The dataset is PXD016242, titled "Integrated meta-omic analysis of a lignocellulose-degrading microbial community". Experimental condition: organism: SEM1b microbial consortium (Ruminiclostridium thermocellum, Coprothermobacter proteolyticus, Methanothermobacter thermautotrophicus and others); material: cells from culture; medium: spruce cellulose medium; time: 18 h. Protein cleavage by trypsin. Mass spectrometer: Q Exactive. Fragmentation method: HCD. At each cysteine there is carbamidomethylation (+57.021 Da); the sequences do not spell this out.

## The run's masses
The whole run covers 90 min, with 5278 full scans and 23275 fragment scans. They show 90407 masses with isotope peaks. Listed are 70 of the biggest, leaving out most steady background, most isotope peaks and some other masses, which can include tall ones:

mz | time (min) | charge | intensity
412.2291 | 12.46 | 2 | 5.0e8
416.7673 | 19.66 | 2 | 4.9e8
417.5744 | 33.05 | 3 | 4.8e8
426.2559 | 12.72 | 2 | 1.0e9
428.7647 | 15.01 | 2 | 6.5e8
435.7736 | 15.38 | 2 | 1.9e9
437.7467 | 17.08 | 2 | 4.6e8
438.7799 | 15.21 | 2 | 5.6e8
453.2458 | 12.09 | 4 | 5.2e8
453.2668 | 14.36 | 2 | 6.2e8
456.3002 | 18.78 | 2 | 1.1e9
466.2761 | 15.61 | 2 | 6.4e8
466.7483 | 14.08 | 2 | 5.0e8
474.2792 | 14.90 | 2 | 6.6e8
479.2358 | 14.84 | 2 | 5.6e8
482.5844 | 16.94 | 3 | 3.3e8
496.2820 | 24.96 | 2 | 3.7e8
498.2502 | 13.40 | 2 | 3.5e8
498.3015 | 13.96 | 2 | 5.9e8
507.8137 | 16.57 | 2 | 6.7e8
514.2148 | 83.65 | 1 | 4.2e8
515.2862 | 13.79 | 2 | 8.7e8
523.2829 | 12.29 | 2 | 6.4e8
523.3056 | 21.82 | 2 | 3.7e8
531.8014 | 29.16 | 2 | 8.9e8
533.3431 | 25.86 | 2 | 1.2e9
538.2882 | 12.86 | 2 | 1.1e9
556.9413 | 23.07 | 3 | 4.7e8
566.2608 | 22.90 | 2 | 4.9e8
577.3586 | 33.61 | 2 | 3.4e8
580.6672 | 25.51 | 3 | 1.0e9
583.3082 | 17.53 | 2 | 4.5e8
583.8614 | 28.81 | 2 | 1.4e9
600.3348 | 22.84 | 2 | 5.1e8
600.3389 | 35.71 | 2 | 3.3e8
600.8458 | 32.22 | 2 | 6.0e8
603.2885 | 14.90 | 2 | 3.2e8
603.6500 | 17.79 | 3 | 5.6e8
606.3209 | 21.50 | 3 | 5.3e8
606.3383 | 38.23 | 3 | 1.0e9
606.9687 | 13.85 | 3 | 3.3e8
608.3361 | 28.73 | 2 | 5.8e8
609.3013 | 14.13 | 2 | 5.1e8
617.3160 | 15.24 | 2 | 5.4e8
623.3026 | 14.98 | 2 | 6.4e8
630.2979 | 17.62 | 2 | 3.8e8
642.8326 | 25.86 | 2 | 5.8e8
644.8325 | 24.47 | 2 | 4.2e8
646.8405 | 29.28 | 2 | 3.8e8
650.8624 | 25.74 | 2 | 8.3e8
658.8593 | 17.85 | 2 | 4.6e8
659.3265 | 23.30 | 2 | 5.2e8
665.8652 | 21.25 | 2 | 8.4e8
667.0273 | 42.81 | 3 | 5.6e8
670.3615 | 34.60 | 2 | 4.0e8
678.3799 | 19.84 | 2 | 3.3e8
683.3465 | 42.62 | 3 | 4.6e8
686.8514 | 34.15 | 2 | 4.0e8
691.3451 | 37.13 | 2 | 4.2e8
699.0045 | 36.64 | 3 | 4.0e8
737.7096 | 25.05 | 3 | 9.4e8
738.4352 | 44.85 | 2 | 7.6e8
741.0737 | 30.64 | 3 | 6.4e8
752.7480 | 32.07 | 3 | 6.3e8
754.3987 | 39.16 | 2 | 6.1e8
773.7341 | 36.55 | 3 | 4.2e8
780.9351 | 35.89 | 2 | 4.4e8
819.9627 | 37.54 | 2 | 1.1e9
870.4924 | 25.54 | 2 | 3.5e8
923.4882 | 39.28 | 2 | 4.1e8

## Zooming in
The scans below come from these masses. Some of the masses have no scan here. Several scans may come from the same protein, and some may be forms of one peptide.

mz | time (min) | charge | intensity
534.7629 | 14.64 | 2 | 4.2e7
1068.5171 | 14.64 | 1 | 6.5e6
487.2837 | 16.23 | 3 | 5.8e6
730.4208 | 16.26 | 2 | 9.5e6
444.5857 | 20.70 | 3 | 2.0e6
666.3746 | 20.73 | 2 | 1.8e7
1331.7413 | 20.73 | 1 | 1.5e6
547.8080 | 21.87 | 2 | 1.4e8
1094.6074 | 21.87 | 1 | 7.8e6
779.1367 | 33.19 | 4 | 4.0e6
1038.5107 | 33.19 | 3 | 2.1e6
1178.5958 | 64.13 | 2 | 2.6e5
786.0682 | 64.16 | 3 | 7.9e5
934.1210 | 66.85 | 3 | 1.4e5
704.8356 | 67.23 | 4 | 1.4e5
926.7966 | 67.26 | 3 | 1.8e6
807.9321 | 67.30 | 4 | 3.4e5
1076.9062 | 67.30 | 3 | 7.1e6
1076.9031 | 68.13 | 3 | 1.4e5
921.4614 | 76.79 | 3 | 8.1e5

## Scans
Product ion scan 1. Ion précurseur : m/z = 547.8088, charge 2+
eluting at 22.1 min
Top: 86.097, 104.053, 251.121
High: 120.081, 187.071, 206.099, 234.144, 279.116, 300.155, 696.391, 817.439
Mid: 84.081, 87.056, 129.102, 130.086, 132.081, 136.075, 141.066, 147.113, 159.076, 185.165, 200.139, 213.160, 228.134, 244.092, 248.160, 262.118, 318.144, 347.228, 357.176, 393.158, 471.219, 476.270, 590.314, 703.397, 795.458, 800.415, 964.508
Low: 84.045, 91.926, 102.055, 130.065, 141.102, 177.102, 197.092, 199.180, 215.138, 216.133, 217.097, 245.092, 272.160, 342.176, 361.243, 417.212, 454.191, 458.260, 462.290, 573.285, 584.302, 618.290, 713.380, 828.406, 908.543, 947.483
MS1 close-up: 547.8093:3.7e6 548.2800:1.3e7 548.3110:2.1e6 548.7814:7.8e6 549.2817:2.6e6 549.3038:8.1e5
Hits:
  GELVFSTITK 0.99
Peak assignments: 84.045 [imm E-H2O], 84.081 [imm K-NH3], 86.097 [imm L/I], 102.055 [imm E], 120.081 [imm F], 129.102 [y(1)-H2O+], 130.086 [y(1)-NH3+], 147.113 [y(1)+], 159.076 [a(2)+], 187.071 [b(2)+], 248.160 [y(2)+], 272.160 [a(3)+], 300.155 [b(3)+], 361.243 [y(3)+], 462.290 [y(4)+], 696.391 [y(6)+], 795.458 [y(7)+], 908.543 [y(8)+]
Probable second peptide in the scan: MFNLNEISK (2+), giving 234.144 [y(2)+], 279.116 [b(2)+], 347.228 [y(3)+], 393.158 [b(3)+], 476.270 [y(4)+], 590.314 [y(5)+], 703.397 [y(6)+], 817.439 [y(7)+], 964.508 [y(8)+]

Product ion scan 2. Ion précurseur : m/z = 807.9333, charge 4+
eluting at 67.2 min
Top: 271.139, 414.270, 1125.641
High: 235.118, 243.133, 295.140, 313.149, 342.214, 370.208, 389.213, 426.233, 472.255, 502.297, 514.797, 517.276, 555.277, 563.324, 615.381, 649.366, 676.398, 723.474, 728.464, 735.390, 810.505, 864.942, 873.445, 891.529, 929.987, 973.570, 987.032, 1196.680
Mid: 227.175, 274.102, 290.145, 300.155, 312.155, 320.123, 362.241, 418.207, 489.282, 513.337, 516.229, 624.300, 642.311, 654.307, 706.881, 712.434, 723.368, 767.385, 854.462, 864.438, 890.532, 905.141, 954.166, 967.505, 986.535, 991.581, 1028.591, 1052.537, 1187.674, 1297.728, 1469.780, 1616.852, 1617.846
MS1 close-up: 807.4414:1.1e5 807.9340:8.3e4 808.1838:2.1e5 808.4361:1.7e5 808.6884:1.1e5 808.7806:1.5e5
Hits:
  GVNVFPSQIESVLLEFGDTAPHYLLIVDR 0.90
Peak assignments: 227.175 [LL internal], 235.118 [PH internal], 243.133 [IE internal], 271.139 [b(3)+], 274.102 [GDT internal], 290.145 [y(2)+], 295.140 [PSQ-H2O internal], 313.149 [PSQ internal], 320.123 [FGD internal], 342.214 [a(4)+], 370.208 [b(4)+], 389.213 [y(3)+], 426.233 [PSQI internal], 489.282 [a(5)+], 502.297 [y(4)+], 514.797 [y(8)++], 517.276 [b(5)+], 555.277 [PSQIE internal], 563.324 [y(9)++], 615.381 [y(5)+], 642.311 [PSQIES internal], 649.366 [y(11)++], 706.881 [y(12)++], 728.464 [y(6)+], 735.390 [y(13)++], 864.438 [y(15)-H2O++], 864.942 [y(15)-H2O++ isotope], 873.445 [y(15)++], 891.529 [y(7)+], 929.987 [y(16)++], 986.535 [y(17)++], 987.032 [y(17)++ isotope], 1028.591 [y(8)+], 1125.641 [y(9)+], 1196.680 [y(10)+], 1297.728 [y(11)+], 1469.780 [y(13)+], 1616.852 [y(14)+], 1617.846 [y(14)+ isotope]

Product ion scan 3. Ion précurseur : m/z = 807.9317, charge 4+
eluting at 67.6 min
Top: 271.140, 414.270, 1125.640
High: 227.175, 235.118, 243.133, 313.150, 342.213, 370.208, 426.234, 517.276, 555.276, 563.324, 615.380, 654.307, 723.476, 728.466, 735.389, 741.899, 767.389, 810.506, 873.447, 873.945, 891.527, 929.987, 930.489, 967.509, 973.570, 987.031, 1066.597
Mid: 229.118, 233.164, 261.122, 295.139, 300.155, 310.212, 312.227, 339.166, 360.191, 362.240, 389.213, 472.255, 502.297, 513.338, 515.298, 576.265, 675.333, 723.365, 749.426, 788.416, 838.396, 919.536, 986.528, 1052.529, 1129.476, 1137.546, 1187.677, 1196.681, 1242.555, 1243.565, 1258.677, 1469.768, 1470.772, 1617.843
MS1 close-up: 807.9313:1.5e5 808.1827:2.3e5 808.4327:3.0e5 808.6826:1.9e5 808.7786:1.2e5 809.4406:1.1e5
The same precursor as scan 2 and at about the same time. Recurring here: that scan's y(9)+, y(9)++, y(10)+, y(13)+, y(13)++, y(15)++, y(16)++ and y(17)++.
Hits:
  GVNVFPSQIESVLLEFGDTAPHYLLIVDR 0.99
Peak assignments: 271.140 [b(3)+], 295.139 [PSQ-H2O internal], 313.150 [PSQ internal], 342.213 [a(4)+], 370.208 [b(4)+], 389.213 [y(3)+], 426.234 [PSQI internal], 502.297 [y(4)+], 517.276 [b(5)+], 555.276 [PSQIE internal], 563.324 [y(9)++], 615.380 [y(5)+], 728.466 [y(6)+], 735.389 [y(13)++], 873.447 [y(15)++], 873.945 [y(15)++ isotope], 891.527 [y(7)+], 929.987 [y(16)++], 930.489 [y(16)++ isotope], 986.528 [y(17)++], 987.031 [y(17)++ isotope], 1125.640 [y(9)+], 1196.681 [y(10)+], 1469.768 [y(13)+], 1470.772 [y(26)-H2O++]

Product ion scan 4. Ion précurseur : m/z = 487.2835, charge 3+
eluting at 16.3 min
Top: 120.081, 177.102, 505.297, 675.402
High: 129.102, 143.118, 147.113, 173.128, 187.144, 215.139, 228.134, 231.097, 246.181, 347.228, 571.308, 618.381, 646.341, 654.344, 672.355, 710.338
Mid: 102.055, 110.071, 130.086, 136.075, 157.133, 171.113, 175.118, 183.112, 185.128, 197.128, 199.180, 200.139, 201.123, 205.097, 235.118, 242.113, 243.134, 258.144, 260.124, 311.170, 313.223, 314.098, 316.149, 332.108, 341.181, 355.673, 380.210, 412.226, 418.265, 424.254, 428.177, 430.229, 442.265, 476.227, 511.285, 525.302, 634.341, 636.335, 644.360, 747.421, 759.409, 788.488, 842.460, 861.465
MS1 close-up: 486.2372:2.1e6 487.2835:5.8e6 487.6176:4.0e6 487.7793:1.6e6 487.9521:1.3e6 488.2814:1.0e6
Hits:
  KAIEETLGISATVK 0.99
Peak assignments: 102.055 [imm E], 129.102 [y(1)-H2O+], 130.086 [y(1)-NH3+], 143.118 [LG-CO internal], 147.113 [y(1)+], 157.133 [AI-CO internal], 171.113 [LG internal], 183.112 [b(2)-NH3+], 185.128 [AI internal], 187.144 [TL-CO internal], 197.128 [TL-H2O internal], 200.139 [b(2)+], 201.123 [y(4)-NH3++], 215.139 [TL internal], 231.097 [ET internal], 242.113 [SAT-H2O internal], 243.134 [IE internal], 246.181 [y(2)+], 258.144 [GIS internal], 260.124 [SAT internal], 313.223 [b(3)+], 347.228 [y(3)+], 418.265 [y(4)+], 424.254 [b(4)-H2O+], 442.265 [b(4)+], 505.297 [y(5)+], 571.308 [b(5)+], 618.381 [y(6)+], 644.360 [a(6)+], 654.344 [b(6)-H2O+], 672.355 [b(6)+], 675.402 [y(7)+], 788.488 [y(8)+], 842.460 [b(8)+]

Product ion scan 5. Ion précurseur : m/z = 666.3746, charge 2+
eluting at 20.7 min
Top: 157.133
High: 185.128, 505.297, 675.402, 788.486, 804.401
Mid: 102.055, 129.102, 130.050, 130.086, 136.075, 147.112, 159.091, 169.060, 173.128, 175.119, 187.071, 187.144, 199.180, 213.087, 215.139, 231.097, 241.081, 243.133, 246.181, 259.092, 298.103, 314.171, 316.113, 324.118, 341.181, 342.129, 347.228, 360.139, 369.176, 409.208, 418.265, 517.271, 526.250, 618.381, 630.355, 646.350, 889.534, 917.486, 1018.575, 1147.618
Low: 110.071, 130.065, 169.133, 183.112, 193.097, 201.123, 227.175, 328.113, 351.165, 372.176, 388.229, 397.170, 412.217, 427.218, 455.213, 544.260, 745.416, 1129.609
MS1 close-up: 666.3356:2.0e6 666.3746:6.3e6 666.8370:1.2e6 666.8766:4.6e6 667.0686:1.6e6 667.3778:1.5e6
Relative to scan 4, the neutral mass is about 128.09 Da lighter. Recurring here: scan 4's y(1)+, y(2)+, y(3)+, y(4)+, y(5)+, y(6)+, y(7)+ and y(8)+. Shifted by that mass: scan 4's b(3)+ to 185.128 (b(2)+ here), b(4)+ to 314.171 (b(3)+ here), b(6)+ to 544.260 (b(5)+ here).
Hits:
  AIEETLGISATVK 0.99
Peak assignments: 102.055 [imm E], 129.102 [y(1)-H2O+], 130.086 [y(1)-NH3+], 147.112 [y(1)+], 157.133 [a(2)+], 173.128 [IS-CO internal], 183.112 [IS-H2O internal], 185.128 [b(2)+], 187.144 [TL-CO internal], 201.123 [IS internal], 213.087 [ET-H2O internal], 215.139 [TL internal], 231.097 [ET internal], 241.081 [EE-H2O internal], 243.133 [IE internal], 246.181 [y(2)+], 259.092 [EE internal], 314.171 [b(3)+], 342.129 [EET-H2O internal], 347.228 [y(3)+], 360.139 [EET internal], 372.176 [IEE internal], 418.265 [y(4)+], 505.297 [y(5)+], 526.250 [b(5)-H2O+], 544.260 [b(5)+], 618.381 [y(6)+], 675.402 [y(7)+], 788.486 [y(8)+], 889.534 [y(9)+], 1018.575 [y(10)+], 1129.609 [y(11)-H2O+], 1147.618 [y(11)+]

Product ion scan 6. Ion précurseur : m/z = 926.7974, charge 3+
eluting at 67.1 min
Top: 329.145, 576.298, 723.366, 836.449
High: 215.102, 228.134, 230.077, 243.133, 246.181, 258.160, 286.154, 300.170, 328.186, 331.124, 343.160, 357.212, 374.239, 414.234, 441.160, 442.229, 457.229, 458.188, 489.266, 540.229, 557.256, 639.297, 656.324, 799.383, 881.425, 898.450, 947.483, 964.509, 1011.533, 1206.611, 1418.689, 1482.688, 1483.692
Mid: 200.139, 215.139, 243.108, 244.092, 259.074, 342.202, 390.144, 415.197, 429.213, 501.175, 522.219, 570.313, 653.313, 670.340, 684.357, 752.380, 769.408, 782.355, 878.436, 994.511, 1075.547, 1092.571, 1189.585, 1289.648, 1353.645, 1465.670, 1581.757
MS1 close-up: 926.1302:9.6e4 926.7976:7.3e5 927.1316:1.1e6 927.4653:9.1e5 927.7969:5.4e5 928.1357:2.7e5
Hits:
  VDNLDVLEIWVEM[Oxidation]NQQLFSDQVK 0.99
Peak assignments: 200.139 [NL-CO internal], 215.102 [b(2)+], 215.139 [LE-CO internal], 228.134 [NL internal], 230.077 [DN internal], 243.108 [NQ internal], 243.133 [LE internal], 244.092 [DQ internal], 246.181 [y(2)+], 258.160 [WV-CO internal], 286.154 [WV internal], 300.170 [IW internal], 328.186 [LDV internal], 329.145 [b(3)+], 331.124 [SDQ internal], 342.202 [VLE internal], 343.160 [DNL internal], 357.212 [y(3)-NH3+], 374.239 [y(3)+], 390.144 [M[Oxidation]NQ internal], 414.234 [a(4)+], 415.197 [WVE internal], 429.213 [EIW internal], 442.229 [b(4)+], 457.229 [DVLE internal], 458.188 [DNLD internal], 489.266 [y(4)+], 540.229 [b(5)-NH3+], 557.256 [b(5)+], 576.298 [y(5)+], 639.297 [b(6)-NH3+], 656.324 [b(6)+], 723.366 [y(6)+], 752.380 [b(7)-NH3+], 769.408 [b(7)+], 836.449 [y(7)+], 881.425 [b(8)-NH3+], 898.450 [b(8)+], 947.483 [y(8)-NH3+], 964.509 [y(8)+], 994.511 [b(9)-NH3+], 1011.533 [b(9)+], 1075.547 [y(9)-NH3+], 1092.571 [y(9)+], 1189.585 [y(10)-NH3+], 1206.611 [y(10)+], 1289.648 [y(11)-CH4SO+], 1353.645 [y(11)+], 1418.689 [y(12)-CH4SO+], 1465.670 [y(12)-NH3+], 1482.688 [y(12)+], 1483.692 [y(12)+ isotope], 1581.757 [y(13)+]

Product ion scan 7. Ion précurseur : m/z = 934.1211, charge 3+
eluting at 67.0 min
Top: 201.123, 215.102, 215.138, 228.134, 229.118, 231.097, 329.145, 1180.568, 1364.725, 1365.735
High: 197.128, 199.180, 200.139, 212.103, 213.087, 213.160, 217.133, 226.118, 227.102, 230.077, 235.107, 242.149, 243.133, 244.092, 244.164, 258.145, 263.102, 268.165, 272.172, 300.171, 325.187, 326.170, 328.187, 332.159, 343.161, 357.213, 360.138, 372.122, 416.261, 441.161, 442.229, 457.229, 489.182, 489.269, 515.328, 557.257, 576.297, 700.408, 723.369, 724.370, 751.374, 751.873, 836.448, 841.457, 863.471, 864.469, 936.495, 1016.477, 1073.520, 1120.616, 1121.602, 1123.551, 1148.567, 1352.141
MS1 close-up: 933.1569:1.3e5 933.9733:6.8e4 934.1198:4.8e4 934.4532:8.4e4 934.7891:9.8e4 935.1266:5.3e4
Hits:
  VDNLDVLEIWVEM[Oxidation]NQQLFSDQVK with a sodium ion in place of a proton (+21.982 Da); the site is not settled 0.40
Peak assignments: 215.102 [b(2)+], 329.145 [b(3)+], 357.213 [y(3)-NH3+], 442.229 [b(4)+], 489.269 [y(4)+], 557.257 [b(5)+], 576.297 [y(5)+], 723.369 [y(6)+], 836.448 [y(7)+], 1016.477 [y(16)++]

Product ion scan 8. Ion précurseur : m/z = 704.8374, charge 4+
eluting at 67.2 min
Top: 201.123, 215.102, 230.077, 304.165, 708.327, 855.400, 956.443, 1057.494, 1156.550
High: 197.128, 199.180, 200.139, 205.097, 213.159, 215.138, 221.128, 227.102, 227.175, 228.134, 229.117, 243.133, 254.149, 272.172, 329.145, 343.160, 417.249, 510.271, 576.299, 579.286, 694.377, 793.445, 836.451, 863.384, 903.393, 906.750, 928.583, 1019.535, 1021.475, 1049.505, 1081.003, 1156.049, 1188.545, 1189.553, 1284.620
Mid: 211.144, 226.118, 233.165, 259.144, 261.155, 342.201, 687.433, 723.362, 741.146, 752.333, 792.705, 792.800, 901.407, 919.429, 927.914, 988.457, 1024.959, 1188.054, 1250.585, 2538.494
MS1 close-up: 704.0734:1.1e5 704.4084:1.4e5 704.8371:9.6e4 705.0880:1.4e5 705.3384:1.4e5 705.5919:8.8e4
Hits:
  VDNLDVLEIWVEM[Oxidation]NQQLFSDQVK with a potassium ion in place of a proton (+37.956 Da) (unlocalised) 0.35
Peak assignments: 215.102 [b(2)+], 329.145 [b(3)+], 576.299 [y(5)+], 723.362 [y(6)+], 836.451 [y(7)+], 903.393 [y(14)++], 1081.003 [y(17)++], 1156.049 [y(19)-CH4SO++], 1156.550 [y(19)-CH4SO++ isotope], 1188.054 [y(19)++], 1188.545 [y(19)++ isotope]

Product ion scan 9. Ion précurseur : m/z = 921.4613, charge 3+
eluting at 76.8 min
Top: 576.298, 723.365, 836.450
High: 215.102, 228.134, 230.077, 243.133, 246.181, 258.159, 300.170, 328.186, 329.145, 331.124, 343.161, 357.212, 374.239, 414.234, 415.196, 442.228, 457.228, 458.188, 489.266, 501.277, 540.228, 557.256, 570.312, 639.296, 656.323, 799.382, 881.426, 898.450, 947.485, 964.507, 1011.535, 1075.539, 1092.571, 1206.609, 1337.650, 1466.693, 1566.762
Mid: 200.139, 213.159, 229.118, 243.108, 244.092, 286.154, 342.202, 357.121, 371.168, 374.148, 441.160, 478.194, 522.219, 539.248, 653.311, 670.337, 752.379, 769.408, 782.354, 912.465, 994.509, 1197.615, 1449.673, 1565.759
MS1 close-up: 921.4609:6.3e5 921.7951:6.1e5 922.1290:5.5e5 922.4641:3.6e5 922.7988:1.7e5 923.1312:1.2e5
Compared with scan 6, this peptide measures about 16.01 Da lighter. Recurring here: that scan's y(3)+, y(4)+, y(5)+, y(6)+, y(7)+, y(8)+, y(9)+ and y(10)+. Moved by the same mass: scan 6's y(11)+ to 1337.650, y(12)+ to 1466.693, y(13)+ to 1565.759.
Hits:
  VDNLDVLEIWVEMNQQLFSDQVK 0.99
Peak assignments: 200.139 [NL-CO internal], 213.159 [VL internal], 215.102 [b(2)+], 228.134 [NL internal], 229.118 [LD internal], 230.077 [DN internal], 243.108 [NQ internal], 243.133 [LE internal], 244.092 [DQ internal], 246.181 [y(2)+], 258.159 [WV-CO internal], 286.154 [WV internal], 300.170 [IW internal], 328.186 [LDV internal], 329.145 [b(3)+], 331.124 [SDQ internal], 342.202 [VLE internal], 343.161 [DNL internal], 357.212 [y(3)-NH3+], 371.168 [NQQ internal], 374.148 [MNQ internal], 374.239 [y(3)+], 414.234 [a(4)+], 415.196 [WVE internal], 442.228 [b(4)+], 457.228 [DVLE internal], 458.188 [DNLD internal], 478.194 [FSDQ internal], 489.266 [y(4)+], 539.248 [b(5)-H2O+], 540.228 [b(5)-NH3+], 557.256 [b(5)+], 576.298 [y(5)+], 639.296 [b(6)-NH3+], 656.323 [b(6)+], 723.365 [y(6)+], 752.379 [b(7)-NH3+], 769.408 [b(7)+], 836.450 [y(7)+], 881.426 [b(8)-NH3+], 898.450 [b(8)+], 947.485 [y(8)-NH3+], 964.507 [y(8)+], 994.509 [b(9)-NH3+], 1011.535 [b(9)+], 1075.539 [y(9)-NH3+], 1092.571 [y(9)+], 1197.615 [b(10)+], 1206.609 [y(10)+], 1337.650 [y(11)+], 1449.673 [y(12)-NH3+], 1466.693 [y(12)+], 1565.759 [y(13)+], 1566.762 [y(13)+ isotope]

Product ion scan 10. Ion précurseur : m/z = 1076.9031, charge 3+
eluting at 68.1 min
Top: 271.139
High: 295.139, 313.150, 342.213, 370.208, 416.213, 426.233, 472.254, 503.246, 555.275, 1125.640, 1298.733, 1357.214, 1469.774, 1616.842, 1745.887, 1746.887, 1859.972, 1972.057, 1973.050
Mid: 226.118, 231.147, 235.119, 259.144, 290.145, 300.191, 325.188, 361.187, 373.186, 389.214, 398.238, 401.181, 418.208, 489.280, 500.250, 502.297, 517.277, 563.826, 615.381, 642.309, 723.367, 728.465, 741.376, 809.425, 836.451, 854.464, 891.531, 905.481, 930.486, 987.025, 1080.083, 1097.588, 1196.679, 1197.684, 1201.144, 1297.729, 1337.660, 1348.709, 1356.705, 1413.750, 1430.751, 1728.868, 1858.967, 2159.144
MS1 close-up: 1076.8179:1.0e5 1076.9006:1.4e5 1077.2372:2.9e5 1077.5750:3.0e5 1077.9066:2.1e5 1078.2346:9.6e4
The same neutral mass as scan 3, at another charge. Shared peaks include that scan's y(3)+, y(4)+, y(5)+, y(6)+, y(7)+, y(9)+, y(10)+ and y(13)+.
Hits:
  GVNVFPSQIESVLLEFGDTAPHYLLIVDR 0.99
Peak assignments: 235.119 [PH internal], 271.139 [b(3)+], 290.145 [y(2)+], 295.139 [PSQ-H2O internal], 300.191 [SVL internal], 313.150 [PSQ internal], 342.213 [a(4)+], 361.187 [NVF internal], 370.208 [b(4)+], 389.214 [y(3)+], 426.233 [PSQI internal], 489.280 [a(5)+], 500.250 [b(5)-NH3+], 502.297 [y(4)+], 517.277 [b(5)+], 555.275 [PSQIE internal], 615.381 [y(5)+], 642.309 [PSQIES internal], 728.465 [y(6)+], 891.531 [y(7)+], 1125.640 [y(9)+], 1196.679 [y(10)+], 1197.684 [y(10)+ isotope], 1297.729 [y(11)+], 1298.733 [y(11)+ isotope], 1356.705 [y(24)++], 1469.774 [y(13)+], 1616.842 [y(14)+], 1728.868 [y(15)-NH3+], 1745.887 [y(15)+], 1746.887 [y(15)+ isotope], 1858.967 [y(16)+], 1859.972 [y(16)+ isotope], 1972.057 [y(17)+], 1973.050 [y(17)+ isotope]

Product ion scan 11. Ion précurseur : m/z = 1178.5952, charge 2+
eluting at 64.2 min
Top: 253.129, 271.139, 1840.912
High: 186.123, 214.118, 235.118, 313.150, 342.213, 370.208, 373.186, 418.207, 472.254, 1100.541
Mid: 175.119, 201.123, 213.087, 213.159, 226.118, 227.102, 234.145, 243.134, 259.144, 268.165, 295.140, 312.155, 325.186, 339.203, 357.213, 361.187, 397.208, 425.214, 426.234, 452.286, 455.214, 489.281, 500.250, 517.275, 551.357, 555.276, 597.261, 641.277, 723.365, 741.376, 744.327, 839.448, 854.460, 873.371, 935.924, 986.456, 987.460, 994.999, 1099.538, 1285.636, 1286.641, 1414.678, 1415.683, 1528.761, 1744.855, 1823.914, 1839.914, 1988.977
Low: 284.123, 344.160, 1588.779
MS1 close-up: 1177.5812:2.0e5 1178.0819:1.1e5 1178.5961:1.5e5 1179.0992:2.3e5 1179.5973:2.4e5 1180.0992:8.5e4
Against scan 10, this peptide measures about 872.51 Da lighter. Recurring here: that scan's b(3)+, b(4)+ and b(5)+. Moved by the same mass: scan 10's y(9)+ to 253.129 (y(2)+ here), y(11)+ to 425.214 (y(4)+ here), y(13)+ to 597.261 (y(6)+ here), y(14)+ to 744.327 (y(7)+ here), y(15)+ to 873.371 (y(8)+ here).
Hits:
  GVNVFPSQIESVLLEFGDTAPH 0.99
Peak assignments: 235.118 [y(2)-H2O+], 253.129 [y(2)+], 271.139 [b(3)+], 295.140 [PSQ-H2O internal], 313.150 [PSQ internal], 342.213 [a(4)+], 361.187 [NVF internal], 370.208 [b(4)+], 425.214 [y(4)+], 426.234 [PSQI internal], 489.281 [a(5)+], 500.250 [b(5)-NH3+], 517.275 [b(5)+], 555.276 [PSQIE internal], 597.261 [y(6)+], 744.327 [y(7)+], 873.371 [y(8)+], 986.456 [y(9)+], 1099.538 [y(10)+], 1100.541 [y(20)++], 1285.636 [y(12)+], 1286.641 [y(12)+ isotope], 1414.678 [y(13)+], 1839.914 [y(17)+]

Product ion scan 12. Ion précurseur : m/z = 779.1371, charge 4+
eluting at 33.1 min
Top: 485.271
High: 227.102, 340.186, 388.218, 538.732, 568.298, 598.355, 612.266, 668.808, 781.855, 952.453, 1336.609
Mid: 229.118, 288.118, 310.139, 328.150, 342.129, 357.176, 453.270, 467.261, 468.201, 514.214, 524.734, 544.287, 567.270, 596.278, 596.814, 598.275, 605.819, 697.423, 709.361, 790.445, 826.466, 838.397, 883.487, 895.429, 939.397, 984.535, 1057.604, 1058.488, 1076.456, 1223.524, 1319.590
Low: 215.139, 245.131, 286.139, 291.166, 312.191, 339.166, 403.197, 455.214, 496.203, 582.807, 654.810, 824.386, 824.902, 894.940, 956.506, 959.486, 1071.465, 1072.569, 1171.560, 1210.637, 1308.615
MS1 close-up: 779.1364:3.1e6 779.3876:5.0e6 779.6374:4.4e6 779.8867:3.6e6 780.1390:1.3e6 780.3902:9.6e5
Hits:
  CGLHVQEDHFIPEIIDPETGEVLPPGSK 0.99
Peak assignments: 227.102 [PE internal], 229.118 [ID internal], 286.139 [GEV internal], 288.118 [ETG internal], 291.166 [y(3)+], 310.139 [PET-H2O internal], 328.150 [PET internal], 339.166 [b(6)-H2O++], 340.186 [IPE internal], 342.129 [DPE internal], 357.176 [VQE internal], 388.218 [y(4)+], 453.270 [IPEI internal], 455.214 [IDPE internal], 467.261 [y(5)-H2O+], 468.201 [b(4)+], 485.271 [y(5)+], 514.214 [PETGE internal], 538.732 [b(9)++], 567.270 [b(5)+], 568.298 [PEIID internal], 596.814 [y(12)-H2O++], 598.355 [y(6)+], 605.819 [y(12)++], 612.266 [b(10)++], 668.808 [b(11)++], 697.423 [y(7)+], 781.855 [b(13)++], 826.466 [y(8)+], 838.397 [b(14)++], 883.487 [y(9)+], 894.940 [b(15)++], 939.397 [b(8)+], 952.453 [b(16)++], 984.535 [y(10)+], 1076.456 [b(9)+], 1210.637 [y(12)+], 1223.524 [b(10)+], 1308.615 [a(11)+], 1319.590 [b(11)-NH3+], 1336.609 [b(11)+]

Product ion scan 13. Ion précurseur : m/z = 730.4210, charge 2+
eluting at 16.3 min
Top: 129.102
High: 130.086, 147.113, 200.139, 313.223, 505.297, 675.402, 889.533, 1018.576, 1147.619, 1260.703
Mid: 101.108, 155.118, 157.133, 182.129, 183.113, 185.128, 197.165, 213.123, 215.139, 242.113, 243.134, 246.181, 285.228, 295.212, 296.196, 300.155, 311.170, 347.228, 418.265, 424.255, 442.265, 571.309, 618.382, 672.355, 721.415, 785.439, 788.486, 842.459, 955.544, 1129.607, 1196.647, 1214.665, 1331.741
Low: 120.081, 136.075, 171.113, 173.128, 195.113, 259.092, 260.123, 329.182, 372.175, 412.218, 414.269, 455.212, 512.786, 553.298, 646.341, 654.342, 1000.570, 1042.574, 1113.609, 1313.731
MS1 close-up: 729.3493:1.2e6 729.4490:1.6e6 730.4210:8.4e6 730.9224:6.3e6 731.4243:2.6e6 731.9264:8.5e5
The same neutral mass as scan 4, at another charge and at about the same time. Recurring here: scan 4's y(1)+, y(2)+, y(3)+, y(4)+, y(5)+, y(6)+, y(7)+ and y(8)+.
Hits:
  KAIEETLGISATVK 0.99
Peak assignments: 101.108 [a(1)+], 129.102 [y(1)-H2O+], 130.086 [y(1)-NH3+], 147.113 [y(1)+], 157.133 [AI-CO internal], 171.113 [LG internal], 182.129 [b(2)-H2O+], 183.113 [b(2)-NH3+], 185.128 [AI internal], 200.139 [b(2)+], 215.139 [TL internal], 242.113 [SAT-H2O internal], 243.134 [IE internal], 246.181 [y(2)+], 259.092 [EE internal], 260.123 [SAT internal], 285.228 [a(3)+], 295.212 [b(3)-H2O+], 296.196 [b(3)-NH3+], 313.223 [b(3)+], 329.182 [GISA internal], 347.228 [y(3)+], 372.175 [IEE internal], 414.269 [a(4)+], 418.265 [y(4)+], 424.255 [b(4)-H2O+], 442.265 [b(4)+], 505.297 [y(5)+], 512.786 [b(10)-H2O++], 553.298 [b(5)-H2O+], 571.309 [b(5)+], 618.382 [y(6)+], 654.342 [b(6)-H2O+], 672.355 [b(6)+], 675.402 [y(7)+], 721.415 [precursor-H2O++], 785.439 [b(7)+], 788.486 [y(8)+], 842.459 [b(8)+], 889.533 [y(9)+], 955.544 [b(9)+], 1000.570 [y(10)-H2O+], 1018.576 [y(10)+], 1042.574 [b(10)+], 1113.609 [b(11)+], 1129.607 [y(11)-H2O+], 1147.619 [y(11)+], 1196.647 [b(12)-H2O+], 1214.665 [b(12)+], 1260.703 [y(12)+], 1313.731 [b(13)+], 1331.741 [y(13)+]

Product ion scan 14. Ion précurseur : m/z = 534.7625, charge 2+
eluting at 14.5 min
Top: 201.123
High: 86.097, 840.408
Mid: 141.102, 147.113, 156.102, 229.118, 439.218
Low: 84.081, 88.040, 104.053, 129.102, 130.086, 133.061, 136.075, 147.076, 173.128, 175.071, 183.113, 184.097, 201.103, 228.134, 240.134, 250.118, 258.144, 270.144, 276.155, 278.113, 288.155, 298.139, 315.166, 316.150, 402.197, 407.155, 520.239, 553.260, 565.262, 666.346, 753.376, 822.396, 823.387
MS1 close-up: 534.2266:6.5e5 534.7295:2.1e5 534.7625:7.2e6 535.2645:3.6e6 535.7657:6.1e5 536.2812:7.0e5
Hits:
  DISSLNYEK 0.99
Peak assignments: 84.081 [imm K-NH3], 86.097 [imm L/I], 88.040 [a(1)+], 129.102 [y(1)-H2O+], 130.086 [y(1)-NH3+], 136.075 [imm Y], 147.076 [SS-CO internal], 147.113 [y(1)+], 175.071 [SS internal], 201.123 [a(2)+], 228.134 [LN internal], 229.118 [b(2)+], 250.118 [NY-CO internal], 258.144 [y(2)-H2O+], 276.155 [y(2)+], 278.113 [NY internal], 288.155 [a(3)+], 298.139 [b(3)-H2O+], 315.166 [SLN internal], 316.150 [b(3)+], 402.197 [SSLN internal], 407.155 [NYE internal], 439.218 [y(3)+], 520.239 [LNYE internal], 553.260 [y(4)+], 666.346 [y(5)+], 753.376 [y(6)+], 822.396 [y(7)-H2O+], 823.387 [y(7)-NH3+], 840.408 [y(7)+]

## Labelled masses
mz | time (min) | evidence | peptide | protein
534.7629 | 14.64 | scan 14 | DISSLNYEK | Phenylacetate-coenzyme A ligase (A3DD21)
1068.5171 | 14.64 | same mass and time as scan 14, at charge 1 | DISSLNYEK | Phenylacetate-coenzyme A ligase (A3DD21)
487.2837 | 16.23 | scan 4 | KAIEETLGISATVK | Phenylacetate-coenzyme A ligase (A3DD21)
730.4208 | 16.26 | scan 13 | KAIEETLGISATVK | Phenylacetate-coenzyme A ligase (A3DD21)
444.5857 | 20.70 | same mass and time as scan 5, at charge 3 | AIEETLGISATVK | Phenylacetate-coenzyme A ligase (A3DD21)
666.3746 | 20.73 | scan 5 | AIEETLGISATVK | Phenylacetate-coenzyme A ligase (A3DD21)
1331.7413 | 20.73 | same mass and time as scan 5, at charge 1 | AIEETLGISATVK | Phenylacetate-coenzyme A ligase (A3DD21)
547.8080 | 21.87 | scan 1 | GELVFSTITK | Phenylacetate-coenzyme A ligase (A3DD21)
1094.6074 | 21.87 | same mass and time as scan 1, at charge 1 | GELVFSTITK | Phenylacetate-coenzyme A ligase (A3DD21)
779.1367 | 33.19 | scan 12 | CGLHVQEDHFIPEIIDPETGEVLPPGSK | Phenylacetate-coenzyme A ligase (A3DD21)
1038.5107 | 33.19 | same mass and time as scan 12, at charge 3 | CGLHVQEDHFIPEIIDPETGEVLPPGSK | Phenylacetate-coenzyme A ligase (A3DD21)
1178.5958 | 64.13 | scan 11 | GVNVFPSQIESVLLEFGDTAPH | Phenylacetate-coenzyme A ligase (A3DD21)
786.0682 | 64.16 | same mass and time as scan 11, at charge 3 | GVNVFPSQIESVLLEFGDTAPH | Phenylacetate-coenzyme A ligase (A3DD21)
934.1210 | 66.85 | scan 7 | VDNLDVLEIWVEM[Oxidation]NQQLFSDQVK + a sodium ion in place of a proton (+21.982 Da) (site open) (only a guess) | Phenylacetate-coenzyme A ligase (A3DD21), if the peptide is right
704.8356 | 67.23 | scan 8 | VDNLDVLEIWVEM[Oxidation]NQQLFSDQVK and a potassium ion in place of a proton (+37.956 Da), position not fixed by the fragments (only a guess) | Phenylacetate-coenzyme A ligase (A3DD21), if the peptide is right
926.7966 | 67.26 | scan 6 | VDNLDVLEIWVEM[Oxidation]NQQLFSDQVK | Phenylacetate-coenzyme A ligase (A3DD21)
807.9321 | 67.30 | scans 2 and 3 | GVNVFPSQIESVLLEFGDTAPHYLLIVDR | Phenylacetate-coenzyme A ligase (A3DD21)
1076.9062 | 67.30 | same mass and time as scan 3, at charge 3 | GVNVFPSQIESVLLEFGDTAPHYLLIVDR | Phenylacetate-coenzyme A ligase (A3DD21)
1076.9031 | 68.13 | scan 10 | GVNVFPSQIESVLLEFGDTAPHYLLIVDR | Phenylacetate-coenzyme A ligase (A3DD21)
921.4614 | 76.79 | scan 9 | VDNLDVLEIWVEMNQQLFSDQVK | Phenylacetate-coenzyme A ligase (A3DD21)

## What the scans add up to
- Scans 1, 2, 3, 4, 5, 6, 9, 10, 11, 12, 13 and 14: 8 peptides of Phenylacetate-coenzyme A ligase (Cthe_0615, A3DD21, Acetivibrio thermocellus). These scans cover residues 253-290, 302-310, 335-386 and 397-410 of its 433 residues. Scans 7 and 8 may belong here too.